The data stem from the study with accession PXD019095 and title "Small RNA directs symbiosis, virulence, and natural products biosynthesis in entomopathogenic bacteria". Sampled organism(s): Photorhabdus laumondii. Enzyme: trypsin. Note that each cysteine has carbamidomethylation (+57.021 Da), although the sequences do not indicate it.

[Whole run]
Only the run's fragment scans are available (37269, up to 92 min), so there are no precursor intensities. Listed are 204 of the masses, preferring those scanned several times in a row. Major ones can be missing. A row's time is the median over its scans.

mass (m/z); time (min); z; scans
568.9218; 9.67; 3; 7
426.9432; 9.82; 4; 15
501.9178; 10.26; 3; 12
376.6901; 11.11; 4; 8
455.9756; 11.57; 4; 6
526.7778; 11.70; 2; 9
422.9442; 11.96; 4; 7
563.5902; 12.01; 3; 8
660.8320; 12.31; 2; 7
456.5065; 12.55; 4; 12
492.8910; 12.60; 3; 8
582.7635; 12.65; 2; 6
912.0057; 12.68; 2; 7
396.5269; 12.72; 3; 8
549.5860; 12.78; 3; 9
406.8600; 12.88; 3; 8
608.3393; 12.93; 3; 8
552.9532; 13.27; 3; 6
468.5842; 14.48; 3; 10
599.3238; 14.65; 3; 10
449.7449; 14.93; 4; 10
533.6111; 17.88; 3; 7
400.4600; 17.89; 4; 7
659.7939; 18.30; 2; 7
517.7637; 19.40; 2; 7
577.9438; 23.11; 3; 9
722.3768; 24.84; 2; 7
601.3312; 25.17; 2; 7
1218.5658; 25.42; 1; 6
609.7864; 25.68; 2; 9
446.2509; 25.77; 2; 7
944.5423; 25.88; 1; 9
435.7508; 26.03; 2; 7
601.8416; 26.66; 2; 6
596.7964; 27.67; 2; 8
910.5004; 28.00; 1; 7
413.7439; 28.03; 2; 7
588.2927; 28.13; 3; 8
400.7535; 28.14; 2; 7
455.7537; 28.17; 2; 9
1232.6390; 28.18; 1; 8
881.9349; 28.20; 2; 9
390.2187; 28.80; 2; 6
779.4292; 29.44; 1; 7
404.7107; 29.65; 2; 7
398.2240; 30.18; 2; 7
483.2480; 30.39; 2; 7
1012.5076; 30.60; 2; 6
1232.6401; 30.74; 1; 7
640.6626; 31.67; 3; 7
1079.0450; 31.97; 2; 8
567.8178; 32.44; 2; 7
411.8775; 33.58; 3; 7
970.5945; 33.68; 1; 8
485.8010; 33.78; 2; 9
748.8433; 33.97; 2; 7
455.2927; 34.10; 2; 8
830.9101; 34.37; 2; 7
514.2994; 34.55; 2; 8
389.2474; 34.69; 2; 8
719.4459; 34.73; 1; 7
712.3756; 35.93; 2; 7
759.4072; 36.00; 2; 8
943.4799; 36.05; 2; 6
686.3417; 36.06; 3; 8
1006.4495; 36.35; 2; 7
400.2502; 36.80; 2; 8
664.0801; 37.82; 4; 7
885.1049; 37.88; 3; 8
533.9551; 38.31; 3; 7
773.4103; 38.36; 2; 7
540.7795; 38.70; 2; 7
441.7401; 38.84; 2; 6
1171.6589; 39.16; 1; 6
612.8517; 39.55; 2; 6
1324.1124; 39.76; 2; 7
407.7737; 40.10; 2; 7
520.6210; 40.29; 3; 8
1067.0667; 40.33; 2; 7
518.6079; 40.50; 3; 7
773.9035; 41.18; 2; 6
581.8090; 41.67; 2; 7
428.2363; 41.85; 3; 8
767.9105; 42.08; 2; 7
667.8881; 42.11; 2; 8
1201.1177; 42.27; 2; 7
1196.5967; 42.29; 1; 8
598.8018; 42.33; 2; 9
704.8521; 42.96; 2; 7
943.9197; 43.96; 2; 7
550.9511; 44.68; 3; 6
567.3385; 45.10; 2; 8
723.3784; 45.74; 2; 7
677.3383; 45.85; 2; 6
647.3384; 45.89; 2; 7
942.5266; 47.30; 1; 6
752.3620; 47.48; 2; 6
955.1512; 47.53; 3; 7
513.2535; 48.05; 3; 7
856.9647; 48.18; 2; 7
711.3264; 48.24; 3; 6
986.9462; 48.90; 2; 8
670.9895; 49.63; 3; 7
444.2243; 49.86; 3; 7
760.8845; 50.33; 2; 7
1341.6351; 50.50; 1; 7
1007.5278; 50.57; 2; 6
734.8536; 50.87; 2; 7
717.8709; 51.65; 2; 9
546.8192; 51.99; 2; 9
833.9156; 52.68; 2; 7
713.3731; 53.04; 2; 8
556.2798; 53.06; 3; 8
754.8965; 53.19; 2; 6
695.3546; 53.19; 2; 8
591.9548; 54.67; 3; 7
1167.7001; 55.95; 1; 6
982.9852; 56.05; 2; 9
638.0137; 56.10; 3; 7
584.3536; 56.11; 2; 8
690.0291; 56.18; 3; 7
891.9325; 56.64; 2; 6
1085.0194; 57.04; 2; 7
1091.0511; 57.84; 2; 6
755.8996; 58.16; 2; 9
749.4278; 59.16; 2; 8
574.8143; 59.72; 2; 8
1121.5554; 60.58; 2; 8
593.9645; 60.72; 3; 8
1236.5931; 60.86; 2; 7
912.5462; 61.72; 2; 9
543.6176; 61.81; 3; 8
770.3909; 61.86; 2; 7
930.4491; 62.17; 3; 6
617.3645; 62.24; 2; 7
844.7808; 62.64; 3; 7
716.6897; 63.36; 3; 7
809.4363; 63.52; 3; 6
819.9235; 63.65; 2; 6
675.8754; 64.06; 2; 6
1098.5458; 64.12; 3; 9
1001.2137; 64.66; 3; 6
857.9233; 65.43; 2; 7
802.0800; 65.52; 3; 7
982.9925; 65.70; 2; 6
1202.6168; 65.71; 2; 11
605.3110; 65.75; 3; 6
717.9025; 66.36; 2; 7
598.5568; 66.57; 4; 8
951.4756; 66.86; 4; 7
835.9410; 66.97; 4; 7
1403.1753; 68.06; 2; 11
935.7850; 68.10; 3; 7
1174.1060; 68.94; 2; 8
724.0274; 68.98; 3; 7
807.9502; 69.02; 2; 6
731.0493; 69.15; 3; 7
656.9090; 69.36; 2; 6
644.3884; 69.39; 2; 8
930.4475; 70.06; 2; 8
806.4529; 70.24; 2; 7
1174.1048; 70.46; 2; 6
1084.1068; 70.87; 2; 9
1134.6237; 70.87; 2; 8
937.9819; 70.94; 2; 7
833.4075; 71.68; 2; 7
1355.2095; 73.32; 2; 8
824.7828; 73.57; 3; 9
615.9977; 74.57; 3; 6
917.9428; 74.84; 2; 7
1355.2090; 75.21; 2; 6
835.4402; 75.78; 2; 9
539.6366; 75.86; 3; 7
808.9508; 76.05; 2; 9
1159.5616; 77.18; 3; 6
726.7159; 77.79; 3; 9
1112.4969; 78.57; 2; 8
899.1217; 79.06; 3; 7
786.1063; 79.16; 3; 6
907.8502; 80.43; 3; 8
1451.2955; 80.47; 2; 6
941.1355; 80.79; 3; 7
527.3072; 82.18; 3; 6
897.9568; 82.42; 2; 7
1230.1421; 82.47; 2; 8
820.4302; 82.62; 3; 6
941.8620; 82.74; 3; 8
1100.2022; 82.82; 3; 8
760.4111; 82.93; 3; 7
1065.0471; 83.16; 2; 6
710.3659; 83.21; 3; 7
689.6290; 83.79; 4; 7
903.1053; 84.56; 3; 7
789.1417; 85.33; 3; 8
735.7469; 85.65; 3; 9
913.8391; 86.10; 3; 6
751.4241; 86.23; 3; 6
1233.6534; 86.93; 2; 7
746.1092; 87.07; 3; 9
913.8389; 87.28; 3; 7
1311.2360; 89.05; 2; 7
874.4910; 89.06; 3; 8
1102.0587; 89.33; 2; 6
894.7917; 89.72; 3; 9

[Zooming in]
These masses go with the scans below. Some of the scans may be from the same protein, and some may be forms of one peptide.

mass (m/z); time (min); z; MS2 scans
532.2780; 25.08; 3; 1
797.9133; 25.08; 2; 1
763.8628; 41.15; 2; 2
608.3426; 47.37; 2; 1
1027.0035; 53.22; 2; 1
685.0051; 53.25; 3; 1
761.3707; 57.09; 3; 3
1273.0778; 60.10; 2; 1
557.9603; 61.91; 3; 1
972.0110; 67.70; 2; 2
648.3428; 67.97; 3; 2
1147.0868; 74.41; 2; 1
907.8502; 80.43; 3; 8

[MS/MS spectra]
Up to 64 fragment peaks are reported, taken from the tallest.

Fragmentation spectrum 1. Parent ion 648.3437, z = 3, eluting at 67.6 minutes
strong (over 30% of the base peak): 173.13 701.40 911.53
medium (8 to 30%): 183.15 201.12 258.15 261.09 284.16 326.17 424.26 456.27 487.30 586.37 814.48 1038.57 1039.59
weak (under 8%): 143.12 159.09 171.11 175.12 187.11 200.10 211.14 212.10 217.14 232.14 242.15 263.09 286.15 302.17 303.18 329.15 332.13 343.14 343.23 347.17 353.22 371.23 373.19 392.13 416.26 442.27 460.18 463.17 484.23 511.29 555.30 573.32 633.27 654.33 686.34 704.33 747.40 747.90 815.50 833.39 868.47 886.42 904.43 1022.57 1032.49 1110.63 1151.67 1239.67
Fragment annotation: y1 +R at 175.12, y2 +Q at 303.18, y3 +L at 416.26, y4 +A at 487.30, y5 +V at 586.37, y6 +D at 701.40, y7 +L at 814.48, y8 +P at 911.53, y8 2+ at 456.27, y9 +Q at 1039.59, y10 +A at 1110.63, y11 +E at 1239.67, b2 +SI at 201.12, b3 +G at 258.15, b4 +L at 371.23, b5 +A at 442.27, b8 +MME at 833.39, b9 +A at 904.43, b10 +Q at 1032.49, y2-NH3 at 286.15, y9-NH3 at 1022.57, y9-H2O 2+ at 511.29, b4-H2O at 353.22, b5-H2O at 424.26, b6-H2O at 555.30, b7-H2O at 686.34, b9-H2O at 886.42, a2 at 173.13, a4 at 343.23, int. IG-CO at 143.12, int. IG at 171.11, int. PL-CO at 183.15, int. AQ at 200.10, int. PL at 211.14, int. LQ at 242.15, int. ME at 261.09, int. MM at 263.09, int. PLD at 326.17, int. EAQ at 329.15, int. MEA at 332.13, int. GLAM at 373.19, int. MME at 392.13, int. AMME at 463.17
Shortlist:
- SIGLAMMEAQPLDVALQR, probability 99%

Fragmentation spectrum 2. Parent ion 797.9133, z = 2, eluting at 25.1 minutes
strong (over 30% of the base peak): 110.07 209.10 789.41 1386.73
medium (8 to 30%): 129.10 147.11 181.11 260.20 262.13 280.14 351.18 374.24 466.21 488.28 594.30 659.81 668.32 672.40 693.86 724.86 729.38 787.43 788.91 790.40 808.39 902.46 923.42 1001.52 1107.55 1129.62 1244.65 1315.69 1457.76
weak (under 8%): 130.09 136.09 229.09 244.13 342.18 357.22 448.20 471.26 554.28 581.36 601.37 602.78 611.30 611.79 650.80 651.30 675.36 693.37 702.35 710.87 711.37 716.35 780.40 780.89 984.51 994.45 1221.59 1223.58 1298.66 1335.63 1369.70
Fragment annotation: y1 +K at 147.11, y2 +L at 260.20, y3 +N at 374.24, y4 +N at 488.28, y5 +L at 601.37, y6 +A at 672.40, y7 +D at 787.43, y8 +D at 902.46, y9 +V at 1001.52, y10 +K at 1129.62, y11 +D at 1244.65, y12 +A at 1315.69, y13 +A at 1386.73, y13 2+ at 693.86, y14 +A at 1457.76, y14 2+ at 729.38, b2 +HA at 209.10, b3 +A at 280.14, b4 +A at 351.18, b5 +D at 466.21, b6 +K at 594.30, b7 +V at 693.37, b8 +D at 808.39, b9 +D at 923.42, b10 +A at 994.45, b11 +L at 1107.55, b11 2+ at 554.28, b12 +N at 1221.59, b12 2+ at 611.30, b13 +N at 1335.63, b13 2+ at 668.32, b14 2+ +L at 724.86, y1-H2O at 129.10, y1-NH3 at 130.09, y3-NH3 at 357.22, y4-NH3 at 471.26, y9-NH3 at 984.51, y12-NH3 at 1298.66, y13-NH3 at 1369.70, b3-H2O at 262.13, b5-H2O at 448.20, b7-H2O at 675.36, b12-NH3 2+ at 602.78, b13-NH3 2+ at 659.81, b14-NH3 2+ at 716.35, a2 at 181.11, a8 at 780.40, prec-H2O 2+ at 788.91, prec-NH3 2+ at 789.41, int. NN at 229.09, int. DK at 244.13, int. LNN at 342.18, imm(H) at 110.07, b12 2+ isotope at 611.79
Shortlist:
- HAAADKVDDALNNLK, probability 99%

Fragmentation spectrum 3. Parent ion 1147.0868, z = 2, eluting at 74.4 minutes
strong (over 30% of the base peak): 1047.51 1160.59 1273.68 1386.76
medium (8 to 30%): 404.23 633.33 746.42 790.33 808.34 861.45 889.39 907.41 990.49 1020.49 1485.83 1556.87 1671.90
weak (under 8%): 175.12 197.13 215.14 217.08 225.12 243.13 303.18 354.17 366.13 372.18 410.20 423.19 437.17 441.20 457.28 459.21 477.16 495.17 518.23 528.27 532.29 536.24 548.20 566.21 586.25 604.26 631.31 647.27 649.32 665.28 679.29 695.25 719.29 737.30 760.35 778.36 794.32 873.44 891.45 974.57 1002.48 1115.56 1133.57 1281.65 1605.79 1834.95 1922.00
Fragment annotation: y1 +R at 175.12, y3 +GA at 303.18, y4 +T at 404.23, y5 +Q at 532.29, y6 +T at 633.33, y7 +L at 746.42, y8 +D at 861.45, y9 +E at 990.49, y10 +G at 1047.51, y11 +L at 1160.59, y12 +I at 1273.68, y13 +L at 1386.76, y14 +V at 1485.83, y15 +A at 1556.87, y16 +D at 1671.90, y17 +Y at 1834.95, y18 +S at 1922.00, b2 +EI at 243.13, b3 +E at 372.18, b4 +S at 459.21, b6 +YD at 737.30, b7 +A at 808.34, b8 +V at 907.41, b9 +L at 1020.49, b10 +I at 1133.57, b2-H2O at 225.12, b3-H2O at 354.17, b4-H2O at 441.20, b5-H2O at 604.26, b6-H2O at 719.29, b7-H2O at 790.33, b8-H2O at 889.39, b9-H2O at 1002.48, b10-H2O at 1115.56, a2 at 215.14, int. ES at 217.08, int. SYD at 366.13, int. SYDA at 437.17, int. ESYD at 495.17
Shortlist:
- EIESYDAVLILGEDLTQTGAR, probability 99%

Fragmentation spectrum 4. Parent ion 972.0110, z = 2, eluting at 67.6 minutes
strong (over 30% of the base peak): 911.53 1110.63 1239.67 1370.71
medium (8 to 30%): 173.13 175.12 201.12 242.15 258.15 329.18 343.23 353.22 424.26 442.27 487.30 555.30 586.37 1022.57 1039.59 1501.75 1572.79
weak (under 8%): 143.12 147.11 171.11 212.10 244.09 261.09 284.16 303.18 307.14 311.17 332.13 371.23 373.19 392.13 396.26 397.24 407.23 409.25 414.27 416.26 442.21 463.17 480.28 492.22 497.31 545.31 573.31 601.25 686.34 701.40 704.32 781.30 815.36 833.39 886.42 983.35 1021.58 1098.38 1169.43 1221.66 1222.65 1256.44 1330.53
Same neutral mass as scan 1, in a different charge state and at about the same time. Shared peaks include scan 1's y3, y4, y5, y6, y8, y9, y10 and y11.
Fragment annotation: y1 +R at 175.12, y2 +Q at 303.18, y3 +L at 416.26, y4 +A at 487.30, y5 +V at 586.37, y6 +D at 701.40, y8 +PL at 911.53, y9 +Q at 1039.59, y10 +A at 1110.63, y11 +E at 1239.67, y12 +M at 1370.71, y13 +M at 1501.75, y14 +A at 1572.79, b2 +SI at 201.12, b3 +G at 258.15, b4 +L at 371.23, b5 +A at 442.27, b6 +M at 573.31, b8 +ME at 833.39, y9-H2O at 1021.58, y9-NH3 at 1022.57, y11-H2O at 1221.66, y11-NH3 at 1222.65, b4-H2O at 353.22, b5-H2O at 424.26, b6-H2O at 555.30, b7-H2O at 686.34, b9-H2O at 886.42, a2 at 173.13, a4 at 343.23, a5 at 414.27, a6 at 545.31, int. IG-CO at 143.12, int. IG at 171.11, int. LQ at 242.15, int. ME at 261.09, int. MEA at 332.13, int. GLAM at 373.19, int. MME at 392.13, int. AMME at 463.17
Shortlist:
- SIGLAMMEAQPLDVALQR, probability 99%

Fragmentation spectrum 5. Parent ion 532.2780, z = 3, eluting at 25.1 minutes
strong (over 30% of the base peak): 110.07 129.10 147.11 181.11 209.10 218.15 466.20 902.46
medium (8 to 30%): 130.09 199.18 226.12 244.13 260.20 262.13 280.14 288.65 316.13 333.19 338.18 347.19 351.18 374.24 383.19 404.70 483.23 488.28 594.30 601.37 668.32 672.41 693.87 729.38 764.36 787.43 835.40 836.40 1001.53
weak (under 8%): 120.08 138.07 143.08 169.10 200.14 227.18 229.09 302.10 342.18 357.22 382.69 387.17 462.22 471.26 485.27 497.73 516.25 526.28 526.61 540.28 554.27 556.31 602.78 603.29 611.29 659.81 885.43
Same neutral mass as scan 2, in a different charge state and at about the same time. Shared peaks include that scan's y4, y5, y6, y7, y8, y9, y13 2+ and y14 2+.
Fragment annotation: y1 +K at 147.11, y2 +L at 260.20, y3 +N at 374.24, y4 +N at 488.28, y5 +L at 601.37, y6 +A at 672.41, y7 +D at 787.43, y8 +D at 902.46, y9 +V at 1001.53, y13 2+ at 693.87, y14 2+ +A at 729.38, b2 +HA at 209.10, b3 +A at 280.14, b4 +A at 351.18, b5 +D at 466.20, b6 +K at 594.30, b7 2+ +V at 347.19, b8 2+ +D at 404.70, b9 2+ +D at 462.22, b10 2+ +A at 497.73, b11 2+ +L at 554.27, b12 2+ +N at 611.29, b13 2+ +N at 668.32, y1-H2O at 129.10, y1-NH3 at 130.09, y3-NH3 at 357.22, y4-NH3 at 471.26, y8-NH3 at 885.43, y10-H2O 2+ at 556.31, b3-H2O at 262.13, b6-H2O 2+ at 288.65, b7-H2O 2+ at 338.18, b12-NH3 2+ at 602.78, b13-NH3 2+ at 659.81, a2 at 181.11, prec-H2O 3+ at 526.28, int. AA at 143.08, int. NN at 229.09, int. DK at 244.13, int. DDA at 302.10, int. LNN at 342.18, imm(H) at 110.07, prec-H2O 3+ isotope at 526.61, b12-NH3 2+ isotope at 603.29
Shortlist:
- HAAADKVDDALNNLK, probability 99%

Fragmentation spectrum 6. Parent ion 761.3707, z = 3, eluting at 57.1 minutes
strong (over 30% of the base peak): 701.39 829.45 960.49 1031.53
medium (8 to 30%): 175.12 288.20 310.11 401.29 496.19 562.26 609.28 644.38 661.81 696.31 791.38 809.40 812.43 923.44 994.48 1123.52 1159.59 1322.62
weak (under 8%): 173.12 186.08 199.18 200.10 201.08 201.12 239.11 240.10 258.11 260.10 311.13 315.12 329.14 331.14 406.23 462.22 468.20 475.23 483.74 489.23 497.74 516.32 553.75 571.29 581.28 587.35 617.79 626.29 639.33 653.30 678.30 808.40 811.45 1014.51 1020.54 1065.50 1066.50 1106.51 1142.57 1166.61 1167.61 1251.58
Fragment annotation: y2 +LR at 288.20, y3 +I at 401.29, y4 +D at 516.32, y5 +A at 587.35, y6 +G at 644.38, y7 +G at 701.39, y8 +Q at 829.45, y9 +M at 960.49, y10 +A at 1031.53, y11 +Q at 1159.59, b3 +GDH at 310.11, b4 +W at 496.19, b5 +I at 609.28, b6 +S at 696.31, b7 +L at 809.40, b8 +N at 923.44, b8 2+ at 462.22, b9 +A at 994.48, b9 2+ at 497.74, b10 +E at 1123.52, b10 2+ at 562.26, b11 +Q at 1251.58, b11 2+ at 626.29, b12 +A at 1322.62, b12 2+ at 661.81, y8-H2O at 811.45, y8-NH3 at 812.43, y8-H2O 2+ at 406.23, y10-NH3 at 1014.51, y11-NH3 at 1142.57, y11-H2O 2+ at 571.29, b6-H2O at 678.30, b9-NH3 2+ at 489.23, b10-NH3 2+ at 553.75, b11-NH3 2+ at 617.79, b12-NH3 2+ at 653.30, a4 at 468.20, a5 at 581.28, int. IS-CO at 173.12, int. NA at 186.08, int. QA at 200.10, int. IS at 201.12, int. EQ-H2O at 240.10, int. EQ at 258.11, int. MQ at 260.10, int. NAE at 315.12, int. AEQ at 329.14, int. QAM at 331.14
Shortlist:
- GDHWISLNAEQAMQGGADILR, probability 99%

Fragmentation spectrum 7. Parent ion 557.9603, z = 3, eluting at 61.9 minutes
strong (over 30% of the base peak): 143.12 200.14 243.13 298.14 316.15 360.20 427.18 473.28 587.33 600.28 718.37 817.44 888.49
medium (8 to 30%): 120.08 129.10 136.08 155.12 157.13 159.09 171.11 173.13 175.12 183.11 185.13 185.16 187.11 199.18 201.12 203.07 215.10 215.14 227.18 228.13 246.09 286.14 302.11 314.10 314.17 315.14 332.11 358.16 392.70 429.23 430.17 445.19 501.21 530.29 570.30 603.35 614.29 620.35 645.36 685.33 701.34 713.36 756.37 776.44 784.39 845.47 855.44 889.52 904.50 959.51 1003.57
Fragment annotation: y1 +R at 175.12, y3 +GQ at 360.20, y4 +I at 473.28, y5 +N at 587.33, y6 +M at 718.37, y7 +V at 817.44, y9 +AA at 959.51, b2 +VA at 171.11, b3 +D at 286.14, b5 +WQ at 600.28, b6 +I at 713.36, b7 +A at 784.39, b8 +A at 855.44, y5-NH3 at 570.30, y6-NH3 at 701.34, a2 at 143.12, int. IA-CO at 157.13, int. IA at 185.13, int. NI-CO at 200.14, int. NI at 228.13, int. MN at 246.09, int. DW at 302.11, int. WQ at 315.14, int. DWQ at 430.17, int. ADWQ at 501.21, imm(W) at 159.09
Shortlist:
- VADWQIAAVMNIGQR, probability 99%

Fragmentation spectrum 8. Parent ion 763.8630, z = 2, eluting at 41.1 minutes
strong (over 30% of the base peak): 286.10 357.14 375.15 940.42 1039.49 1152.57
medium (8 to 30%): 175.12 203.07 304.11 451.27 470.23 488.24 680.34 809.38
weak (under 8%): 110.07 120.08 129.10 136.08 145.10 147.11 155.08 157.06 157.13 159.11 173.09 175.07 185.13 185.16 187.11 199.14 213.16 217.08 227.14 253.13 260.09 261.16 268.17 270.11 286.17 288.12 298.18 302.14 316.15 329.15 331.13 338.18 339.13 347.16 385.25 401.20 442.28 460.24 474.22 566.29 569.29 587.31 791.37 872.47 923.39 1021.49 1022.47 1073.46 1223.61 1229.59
Fragment annotation: y1 +R at 175.12, y2 +Y at 338.18, y3 +L at 451.27, y4 +D at 566.29, y5 +N at 680.34, y6 +E at 809.38, y7 +M at 940.42, y8 +V at 1039.49, y9 +I at 1152.57, y10 +A at 1223.61, b2 +SD at 203.07, b3 +T at 304.11, b4 +A at 375.15, b5 +I at 488.24, b6 +V at 587.31, y6-H2O at 791.37, y7-NH3 at 923.39, y8-H2O at 1021.49, y8-NH3 at 1022.47, b3-H2O at 286.10, b4-H2O at 357.14, b5-H2O at 470.23, b6-H2O at 569.29, a2 at 175.07, a4 at 347.16, a5 at 460.24, int. TA-CO at 145.10, int. TA-H2O at 155.08, int. AI-CO at 157.13, int. TA at 173.09, int. AI at 185.13, int. IV-CO at 185.16, int. IV at 213.16, int. DT at 217.08, int. TAI-H2O at 268.17, int. DTA-H2O at 270.11, int. TAI at 286.17, int. DTA at 288.12, int. TAIV at 385.25, int. DTAI at 401.20, imm(Y) at 136.08
Shortlist:
- SDTAIVMENDLYR, probability 99%

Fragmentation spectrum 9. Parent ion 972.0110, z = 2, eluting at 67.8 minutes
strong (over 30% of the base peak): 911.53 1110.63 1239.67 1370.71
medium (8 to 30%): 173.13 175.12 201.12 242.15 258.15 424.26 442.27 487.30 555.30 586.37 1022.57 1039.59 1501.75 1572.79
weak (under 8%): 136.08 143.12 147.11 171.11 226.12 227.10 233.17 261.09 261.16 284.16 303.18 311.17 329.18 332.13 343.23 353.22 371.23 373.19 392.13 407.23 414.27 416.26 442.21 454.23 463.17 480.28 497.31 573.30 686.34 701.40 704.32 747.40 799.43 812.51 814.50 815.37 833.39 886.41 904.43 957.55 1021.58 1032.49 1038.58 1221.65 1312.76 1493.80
Same precursor as scan 4 and at about the same time. Recurring here: scan 4's y6, y8, y9, y10, y11, y12, y13 and y14.
Fragment annotation: y1 +R at 175.12, y2 +Q at 303.18, y3 +L at 416.26, y4 +A at 487.30, y5 +V at 586.37, y6 +D at 701.40, y8 +PL at 911.53, y9 +Q at 1039.59, y10 +A at 1110.63, y11 +E at 1239.67, y12 +M at 1370.71, y13 +M at 1501.75, y14 +A at 1572.79, b2 +SI at 201.12, b3 +G at 258.15, b4 +L at 371.23, b5 +A at 442.27, b6 +M at 573.30, b8 +ME at 833.39, b9 +A at 904.43, b10 +Q at 1032.49, y9-H2O at 1021.58, y9-NH3 at 1022.57, y11-H2O at 1221.65, b4-H2O at 353.22, b5-H2O at 424.26, b6-H2O at 555.30, b7-H2O at 686.34, b9-H2O at 886.41, a2 at 173.13, a4 at 343.23, a5 at 414.27, int. IG-CO at 143.12, int. IG at 171.11, int. QP at 226.12, int. LQ at 242.15, int. ME at 261.09, int. MEA at 332.13, int. GLAM at 373.19, int. MME at 392.13, int. QPLD at 454.23, int. AMME at 463.17
Shortlist:
- SIGLAMMEAQPLDVALQR, probability 99%

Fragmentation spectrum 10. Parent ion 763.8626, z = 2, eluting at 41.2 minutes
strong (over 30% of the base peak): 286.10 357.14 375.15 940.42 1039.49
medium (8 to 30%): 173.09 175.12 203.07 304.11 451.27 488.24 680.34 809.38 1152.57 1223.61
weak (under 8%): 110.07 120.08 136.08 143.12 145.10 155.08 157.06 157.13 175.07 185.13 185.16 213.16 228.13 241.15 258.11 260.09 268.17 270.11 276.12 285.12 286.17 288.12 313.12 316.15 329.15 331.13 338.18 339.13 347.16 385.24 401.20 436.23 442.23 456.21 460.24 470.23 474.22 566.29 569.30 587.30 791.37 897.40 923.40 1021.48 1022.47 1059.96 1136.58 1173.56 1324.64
Same precursor as scan 8 and at about the same time. Recurring here: scan 8's y3, y4, y5, y6, y7, y8, y9 and y10.
Fragment annotation: y1 +R at 175.12, y2 +Y at 338.18, y3 +L at 451.27, y4 +D at 566.29, y5 +N at 680.34, y6 +E at 809.38, y7 +M at 940.42, y8 +V at 1039.49, y9 +I at 1152.57, y10 +A at 1223.61, b2 +SD at 203.07, b3 +T at 304.11, b4 +A at 375.15, b5 +I at 488.24, b6 +V at 587.30, y6-H2O at 791.37, y7-NH3 at 923.40, y8-H2O at 1021.48, b3-H2O at 286.10, b4-H2O at 357.14, b5-H2O at 470.23, b6-H2O at 569.30, a2 at 175.07, a3 at 276.12, a4 at 347.16, a5 at 460.24, int. TA-CO at 145.10, int. TA-H2O at 155.08, int. AI-CO at 157.13, int. TA at 173.09, int. AI at 185.13, int. IV-CO at 185.16, int. IV at 213.16, int. TAI-H2O at 268.17, int. DTA-H2O at 270.11, int. TAI at 286.17, int. DTA at 288.12, int. TAIV at 385.24, int. DTAI at 401.20, imm(Y) at 136.08
Shortlist:
- SDTAIVMENDLYR, probability 99%

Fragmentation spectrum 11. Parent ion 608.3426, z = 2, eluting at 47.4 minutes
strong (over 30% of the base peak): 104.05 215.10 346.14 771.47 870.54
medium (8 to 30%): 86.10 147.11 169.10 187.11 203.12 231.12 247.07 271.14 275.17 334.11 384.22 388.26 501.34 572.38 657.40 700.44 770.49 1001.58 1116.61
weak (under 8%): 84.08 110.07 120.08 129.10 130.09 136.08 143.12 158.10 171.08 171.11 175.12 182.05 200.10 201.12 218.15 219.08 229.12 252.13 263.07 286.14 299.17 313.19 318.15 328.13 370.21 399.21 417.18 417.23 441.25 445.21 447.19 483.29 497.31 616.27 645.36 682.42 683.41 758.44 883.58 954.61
Fragment annotation: y1 +K at 147.11, y2 +A at 218.15, y3 +G at 275.17, y4 +I at 388.26, y5 +L at 501.34, y6 +A at 572.38, y7 +Q at 700.44, y8 +A at 771.47, y9 +V at 870.54, y10 +M at 1001.58, y11 +D at 1116.61, b2 +VD at 215.10, b3 +M at 346.14, b4 +V at 445.21, y1-H2O at 129.10, y1-NH3 at 130.09, y2-NH3 at 201.12, y7-NH3 at 683.41, b3-H2O at 328.13, a2 at 187.11, a3 at 318.15, int. VA-CO at 143.12, int. VA at 171.11, int. AQ at 200.10, int. MV-CO at 203.12, int. DM-CO at 219.08, int. MV at 231.12, int. DM at 247.07, int. AQA at 271.14, int. VAQ at 299.17, int. QAL at 313.19, int. VAQA at 370.21, int. AQAL at 384.22, int. DMVA at 417.18, imm(K-NH3) at 84.08, imm(L/I) at 86.10, imm(M) at 104.05
Shortlist:
- VDMVAQALIGAK, probability 99%

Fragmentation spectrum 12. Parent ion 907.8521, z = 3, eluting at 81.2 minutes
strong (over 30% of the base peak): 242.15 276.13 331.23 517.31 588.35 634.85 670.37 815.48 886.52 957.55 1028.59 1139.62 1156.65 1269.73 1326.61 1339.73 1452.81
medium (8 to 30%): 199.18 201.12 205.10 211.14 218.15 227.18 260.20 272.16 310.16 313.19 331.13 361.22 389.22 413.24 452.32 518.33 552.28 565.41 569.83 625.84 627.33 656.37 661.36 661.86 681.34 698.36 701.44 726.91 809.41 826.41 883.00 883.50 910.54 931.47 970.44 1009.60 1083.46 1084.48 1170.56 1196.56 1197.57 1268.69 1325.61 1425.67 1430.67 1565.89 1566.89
Fragment annotation: y2 +LK at 260.20, y3 +A at 331.23, y4 +W at 517.31, y5 +A at 588.35, y6 +I at 701.44, y7 +N at 815.48, y8 +A at 886.52, y9 +A at 957.55, y10 +A at 1028.59, y11 +Q at 1156.65, y12 +I at 1269.73, b4 at 452.32, b5 +I at 565.41, b9 at 910.54, b10 +V at 1009.60, b13 +GSD at 1268.69, b13 2+ at 634.85, b14 +A at 1339.73, b14 2+ at 670.37, b15 +I at 1452.81, b15 2+ at 726.91, b16 +I at 1565.89, b18 2+ +QA at 883.00, y11-NH3 at 1139.62, b4-NH3 2+ at 218.15, b13-H2O 2+ at 625.84, b14-H2O 2+ at 661.36, b14-NH3 2+ at 661.86, int. LI-CO at 199.18, int. IS at 201.12, int. PL at 211.14, int. LI at 227.18, int. IQ at 242.15, int. IQA at 313.19, int. GSDA at 331.13, int. DAII at 413.24, y4 isotope at 518.33, b18 2+ isotope at 883.50, b16 isotope at 1566.89
Shortlist:
- KPLIISGSNVGSDAIIQAAANIAWALK, probability 99%

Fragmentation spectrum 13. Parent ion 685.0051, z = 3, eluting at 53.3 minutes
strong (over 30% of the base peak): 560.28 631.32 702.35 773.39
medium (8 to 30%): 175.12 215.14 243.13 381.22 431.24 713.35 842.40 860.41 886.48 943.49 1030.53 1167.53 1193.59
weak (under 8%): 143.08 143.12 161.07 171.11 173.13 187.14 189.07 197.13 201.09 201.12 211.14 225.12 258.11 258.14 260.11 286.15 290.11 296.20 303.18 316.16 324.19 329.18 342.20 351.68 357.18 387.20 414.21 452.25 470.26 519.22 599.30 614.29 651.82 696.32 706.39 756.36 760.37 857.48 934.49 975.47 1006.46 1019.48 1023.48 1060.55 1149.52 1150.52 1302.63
Fragment annotation: y1 +R at 175.12, y2 +Q at 303.18, y3 +Q at 431.24, y4 +E at 560.28, y5 +A at 631.32, y5 2+ at 316.16, y6 +A at 702.35, y6 2+ at 351.68, y7 +A at 773.39, y7 2+ at 387.20, y8 +I at 886.48, y9 +G at 943.49, y10 +S at 1030.53, y11 +Y at 1193.59, b2 +EL at 243.13, b3 +V at 342.20, b5 +GA at 470.26, b6 +E at 599.30, b7 +N at 713.35, b8 +F at 860.41, b9 +Y at 1023.48, b11 +SG at 1167.53, y2-NH3 at 286.15, y3-NH3 at 414.21, y5-NH3 at 614.29, y7-NH3 at 756.36, b2-H2O at 225.12, b3-H2O at 324.19, b4-H2O at 381.22, b5-H2O at 452.25, b7-NH3 at 696.32, b8-H2O at 842.40, b9-NH3 at 1006.46, b11-H2O at 1149.52, a2 at 215.14, int. AA at 143.08, int. GI-CO at 143.12, int. GI at 171.11, int. AE at 201.09, int. EQ at 258.11, int. SGI at 258.14, int. SGIA at 329.18, int. VGAE at 357.18, b11-H2O isotope at 1150.52
Shortlist:
- ELVGAENFYSGIAAAEQQR, probability 99%

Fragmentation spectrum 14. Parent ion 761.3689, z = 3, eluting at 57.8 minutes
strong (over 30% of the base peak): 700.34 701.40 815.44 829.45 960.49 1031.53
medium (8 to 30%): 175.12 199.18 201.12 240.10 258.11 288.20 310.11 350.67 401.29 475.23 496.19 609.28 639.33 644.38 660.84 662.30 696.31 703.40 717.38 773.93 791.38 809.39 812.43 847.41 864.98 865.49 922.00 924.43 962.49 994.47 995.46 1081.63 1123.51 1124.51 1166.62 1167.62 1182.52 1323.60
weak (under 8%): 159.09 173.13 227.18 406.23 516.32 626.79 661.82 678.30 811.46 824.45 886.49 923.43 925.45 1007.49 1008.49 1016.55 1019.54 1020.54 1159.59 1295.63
The same precursor as scan 6. The peaks in common include that scan's y3, y4, y6, y7, y8, y9, y10 and y11.
Fragment annotation: y1 +R at 175.12, y2 +L at 288.20, y3 +I at 401.29, y4 +D at 516.32, y6 +GA at 644.38, y7 +G at 701.40, y8 +Q at 829.45, y9 +M at 960.49, y10 +A at 1031.53, y11 +Q at 1159.59, b3 +GDH at 310.11, b4 +W at 496.19, b5 +I at 609.28, b6 +S at 696.31, b7 +L at 809.39, b8 +N at 923.43, b9 +A at 994.47, b10 +E at 1123.51, b12 2+ +QA at 661.82, y8-NH3 at 812.43, y8-H2O 2+ at 406.23, b6-H2O at 678.30, int. IS-CO at 173.13, int. IL-CO at 199.18, int. IS at 201.12, int. IL at 227.18, int. EQ-H2O at 240.10, int. EQ at 258.11, imm(W) at 159.09
Shortlist:
- GDHWISLNAEQAMQGGADILR, probability 99%

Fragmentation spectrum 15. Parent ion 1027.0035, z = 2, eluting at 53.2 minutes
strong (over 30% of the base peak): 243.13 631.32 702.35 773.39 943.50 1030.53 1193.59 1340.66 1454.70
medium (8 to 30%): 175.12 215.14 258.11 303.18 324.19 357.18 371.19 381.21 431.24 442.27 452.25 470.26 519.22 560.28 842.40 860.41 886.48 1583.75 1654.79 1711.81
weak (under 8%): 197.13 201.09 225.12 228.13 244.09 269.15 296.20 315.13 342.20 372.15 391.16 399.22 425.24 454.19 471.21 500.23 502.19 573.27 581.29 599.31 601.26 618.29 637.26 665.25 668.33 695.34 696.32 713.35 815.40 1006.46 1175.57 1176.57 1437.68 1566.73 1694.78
Same neutral mass as scan 13, at another charge and at about the same time. The peaks in common include that scan's y4, y5, y6, y7, y8, y9, y10 and y11.
Fragment annotation: y1 +R at 175.12, y2 +Q at 303.18, y3 +Q at 431.24, y4 +E at 560.28, y5 +A at 631.32, y6 +A at 702.35, y7 +A at 773.39, y8 +I at 886.48, y9 +G at 943.50, y10 +S at 1030.53, y11 +Y at 1193.59, y12 +F at 1340.66, y13 +N at 1454.70, y14 +E at 1583.75, y15 +A at 1654.79, y16 +G at 1711.81, b2 +EL at 243.13, b3 +V at 342.20, b4 +G at 399.22, b5 +A at 470.26, b6 +E at 599.31, b7 +N at 713.35, b8 +F at 860.41, y11-H2O at 1175.57, y11-NH3 at 1176.57, y13-NH3 at 1437.68, y14-NH3 at 1566.73, y16-NH3 at 1694.78, b2-H2O at 225.12, b3-H2O at 324.19, b4-H2O at 381.21, b5-H2O at 452.25, b6-H2O at 581.29, b7-H2O at 695.34, b7-NH3 at 696.32, b8-H2O at 842.40, b9-NH3 at 1006.46, a2 at 215.14, a5 at 442.27, int. AE at 201.09, int. VGA at 228.13, int. EN at 244.09, int. EQ at 258.11, int. AEN at 315.13, int. VGAE at 357.18, int. GAEN at 372.15, int. ENF at 391.16
Shortlist:
- ELVGAENFYSGIAAAEQQR, probability 99%

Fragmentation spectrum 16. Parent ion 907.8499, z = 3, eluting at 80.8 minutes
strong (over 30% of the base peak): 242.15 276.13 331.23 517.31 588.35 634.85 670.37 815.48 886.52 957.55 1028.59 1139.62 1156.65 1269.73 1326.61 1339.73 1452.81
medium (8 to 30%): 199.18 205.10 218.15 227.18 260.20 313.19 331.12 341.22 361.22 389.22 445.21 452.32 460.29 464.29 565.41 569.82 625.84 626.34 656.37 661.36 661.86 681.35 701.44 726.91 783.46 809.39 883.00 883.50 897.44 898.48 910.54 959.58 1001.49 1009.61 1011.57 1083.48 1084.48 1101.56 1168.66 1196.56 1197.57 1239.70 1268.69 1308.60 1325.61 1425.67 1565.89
Same precursor as scan 12 and at about the same time. Recurring here: that scan's y5, y6, y7, y8, y9, y10, y11 and y12.
Fragment annotation: y2 +LK at 260.20, y3 +A at 331.23, y4 +W at 517.31, y5 +A at 588.35, y6 +I at 701.44, y7 +N at 815.48, y8 +A at 886.52, y9 +A at 957.55, y10 +A at 1028.59, y11 +Q at 1156.65, y12 +I at 1269.73, b4 at 452.32, b5 +I at 565.41, b9 at 910.54, b10 +V at 1009.61, b13 +GSD at 1268.69, b13 2+ at 634.85, b14 +A at 1339.73, b14 2+ at 670.37, b15 +I at 1452.81, b15 2+ at 726.91, b16 +I at 1565.89, b18 2+ +QA at 883.00, y11-NH3 at 1139.62, b4-NH3 2+ at 218.15, b13-H2O 2+ at 625.84, b14-H2O 2+ at 661.36, b14-NH3 2+ at 661.86, int. LI-CO at 199.18, int. LI at 227.18, int. IQ at 242.15, int. IQA at 313.19, int. GSDA at 331.12, b13-H2O 2+ isotope at 626.34, b18 2+ isotope at 883.50
Shortlist:
- KPLIISGSNVGSDAIIQAAANIAWALK, probability 99%

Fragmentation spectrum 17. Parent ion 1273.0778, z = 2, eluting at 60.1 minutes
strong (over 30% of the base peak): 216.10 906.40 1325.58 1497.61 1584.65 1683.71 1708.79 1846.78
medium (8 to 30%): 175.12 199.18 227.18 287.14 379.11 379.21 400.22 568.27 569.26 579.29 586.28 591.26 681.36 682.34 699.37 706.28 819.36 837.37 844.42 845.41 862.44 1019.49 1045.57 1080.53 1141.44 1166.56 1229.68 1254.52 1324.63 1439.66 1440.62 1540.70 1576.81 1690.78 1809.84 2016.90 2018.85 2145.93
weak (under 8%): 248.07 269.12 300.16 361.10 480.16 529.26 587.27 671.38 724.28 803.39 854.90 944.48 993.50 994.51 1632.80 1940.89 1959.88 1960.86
Fragment annotation: y5 at 591.26, y6 +D at 706.28, y8 +SI at 906.40, y9 +I at 1019.49, y10 +F at 1166.56, y12 +GT at 1324.63, y13 +D at 1439.66, y14 +T at 1540.70, y16 +PA at 1708.79, y16 2+ at 854.90, y17 +T at 1809.84, y18 +M at 1940.89, b2 +LI at 227.18, b7 at 837.37, y16-H2O at 1690.78, b5-H2O at 587.27, a2 at 199.18, int. MSC-H2O at 361.10, int. MSC at 379.11, int. SCMT at 480.16
Shortlist:
- LIMSCMTPATDGTFISIDDEEAK, probability 99%

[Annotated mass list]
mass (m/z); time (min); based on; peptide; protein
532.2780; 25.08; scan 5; HAAADKVDDALNNLK; nuoG
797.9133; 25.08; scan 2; HAAADKVDDALNNLK; nuoG
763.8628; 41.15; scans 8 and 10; SDTAIVMENDLYR; nuoG
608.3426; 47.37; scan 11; VDMVAQALIGAK; nuoG
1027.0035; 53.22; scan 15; ELVGAENFYSGIAAAEQQR; nuoG
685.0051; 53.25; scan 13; ELVGAENFYSGIAAAEQQR; nuoG
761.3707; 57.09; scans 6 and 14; GDHWISLNAEQAMQGGADILR; nuoG
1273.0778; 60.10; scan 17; LIMSCMTPATDGTFISIDDEEAK; nuoG
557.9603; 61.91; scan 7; VADWQIAAVMNIGQR; nuoG
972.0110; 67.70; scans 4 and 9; SIGLAMMEAQPLDVALQR; nuoG
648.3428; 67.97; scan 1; SIGLAMMEAQPLDVALQR; nuoG
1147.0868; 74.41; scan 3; EIESYDAVLILGEDLTQTGAR; nuoG
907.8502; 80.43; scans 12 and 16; KPLIISGSNVGSDAIIQAAANIAWALK; nuoG

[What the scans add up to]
- Scans 1, 2, 3, 4, 5, 6, 7, 8, 9, 10, 11, 12, 13, 14, 15, 16 and 17: 10 peptides of NADH-quinone oxidoreductase (nuoG, A0A6L9JWE0). These scans cover residues 63-85, 287-307, 330-348, 368-388, 410-424, 483-521, 538-555 and 561-588 of its 908 residues.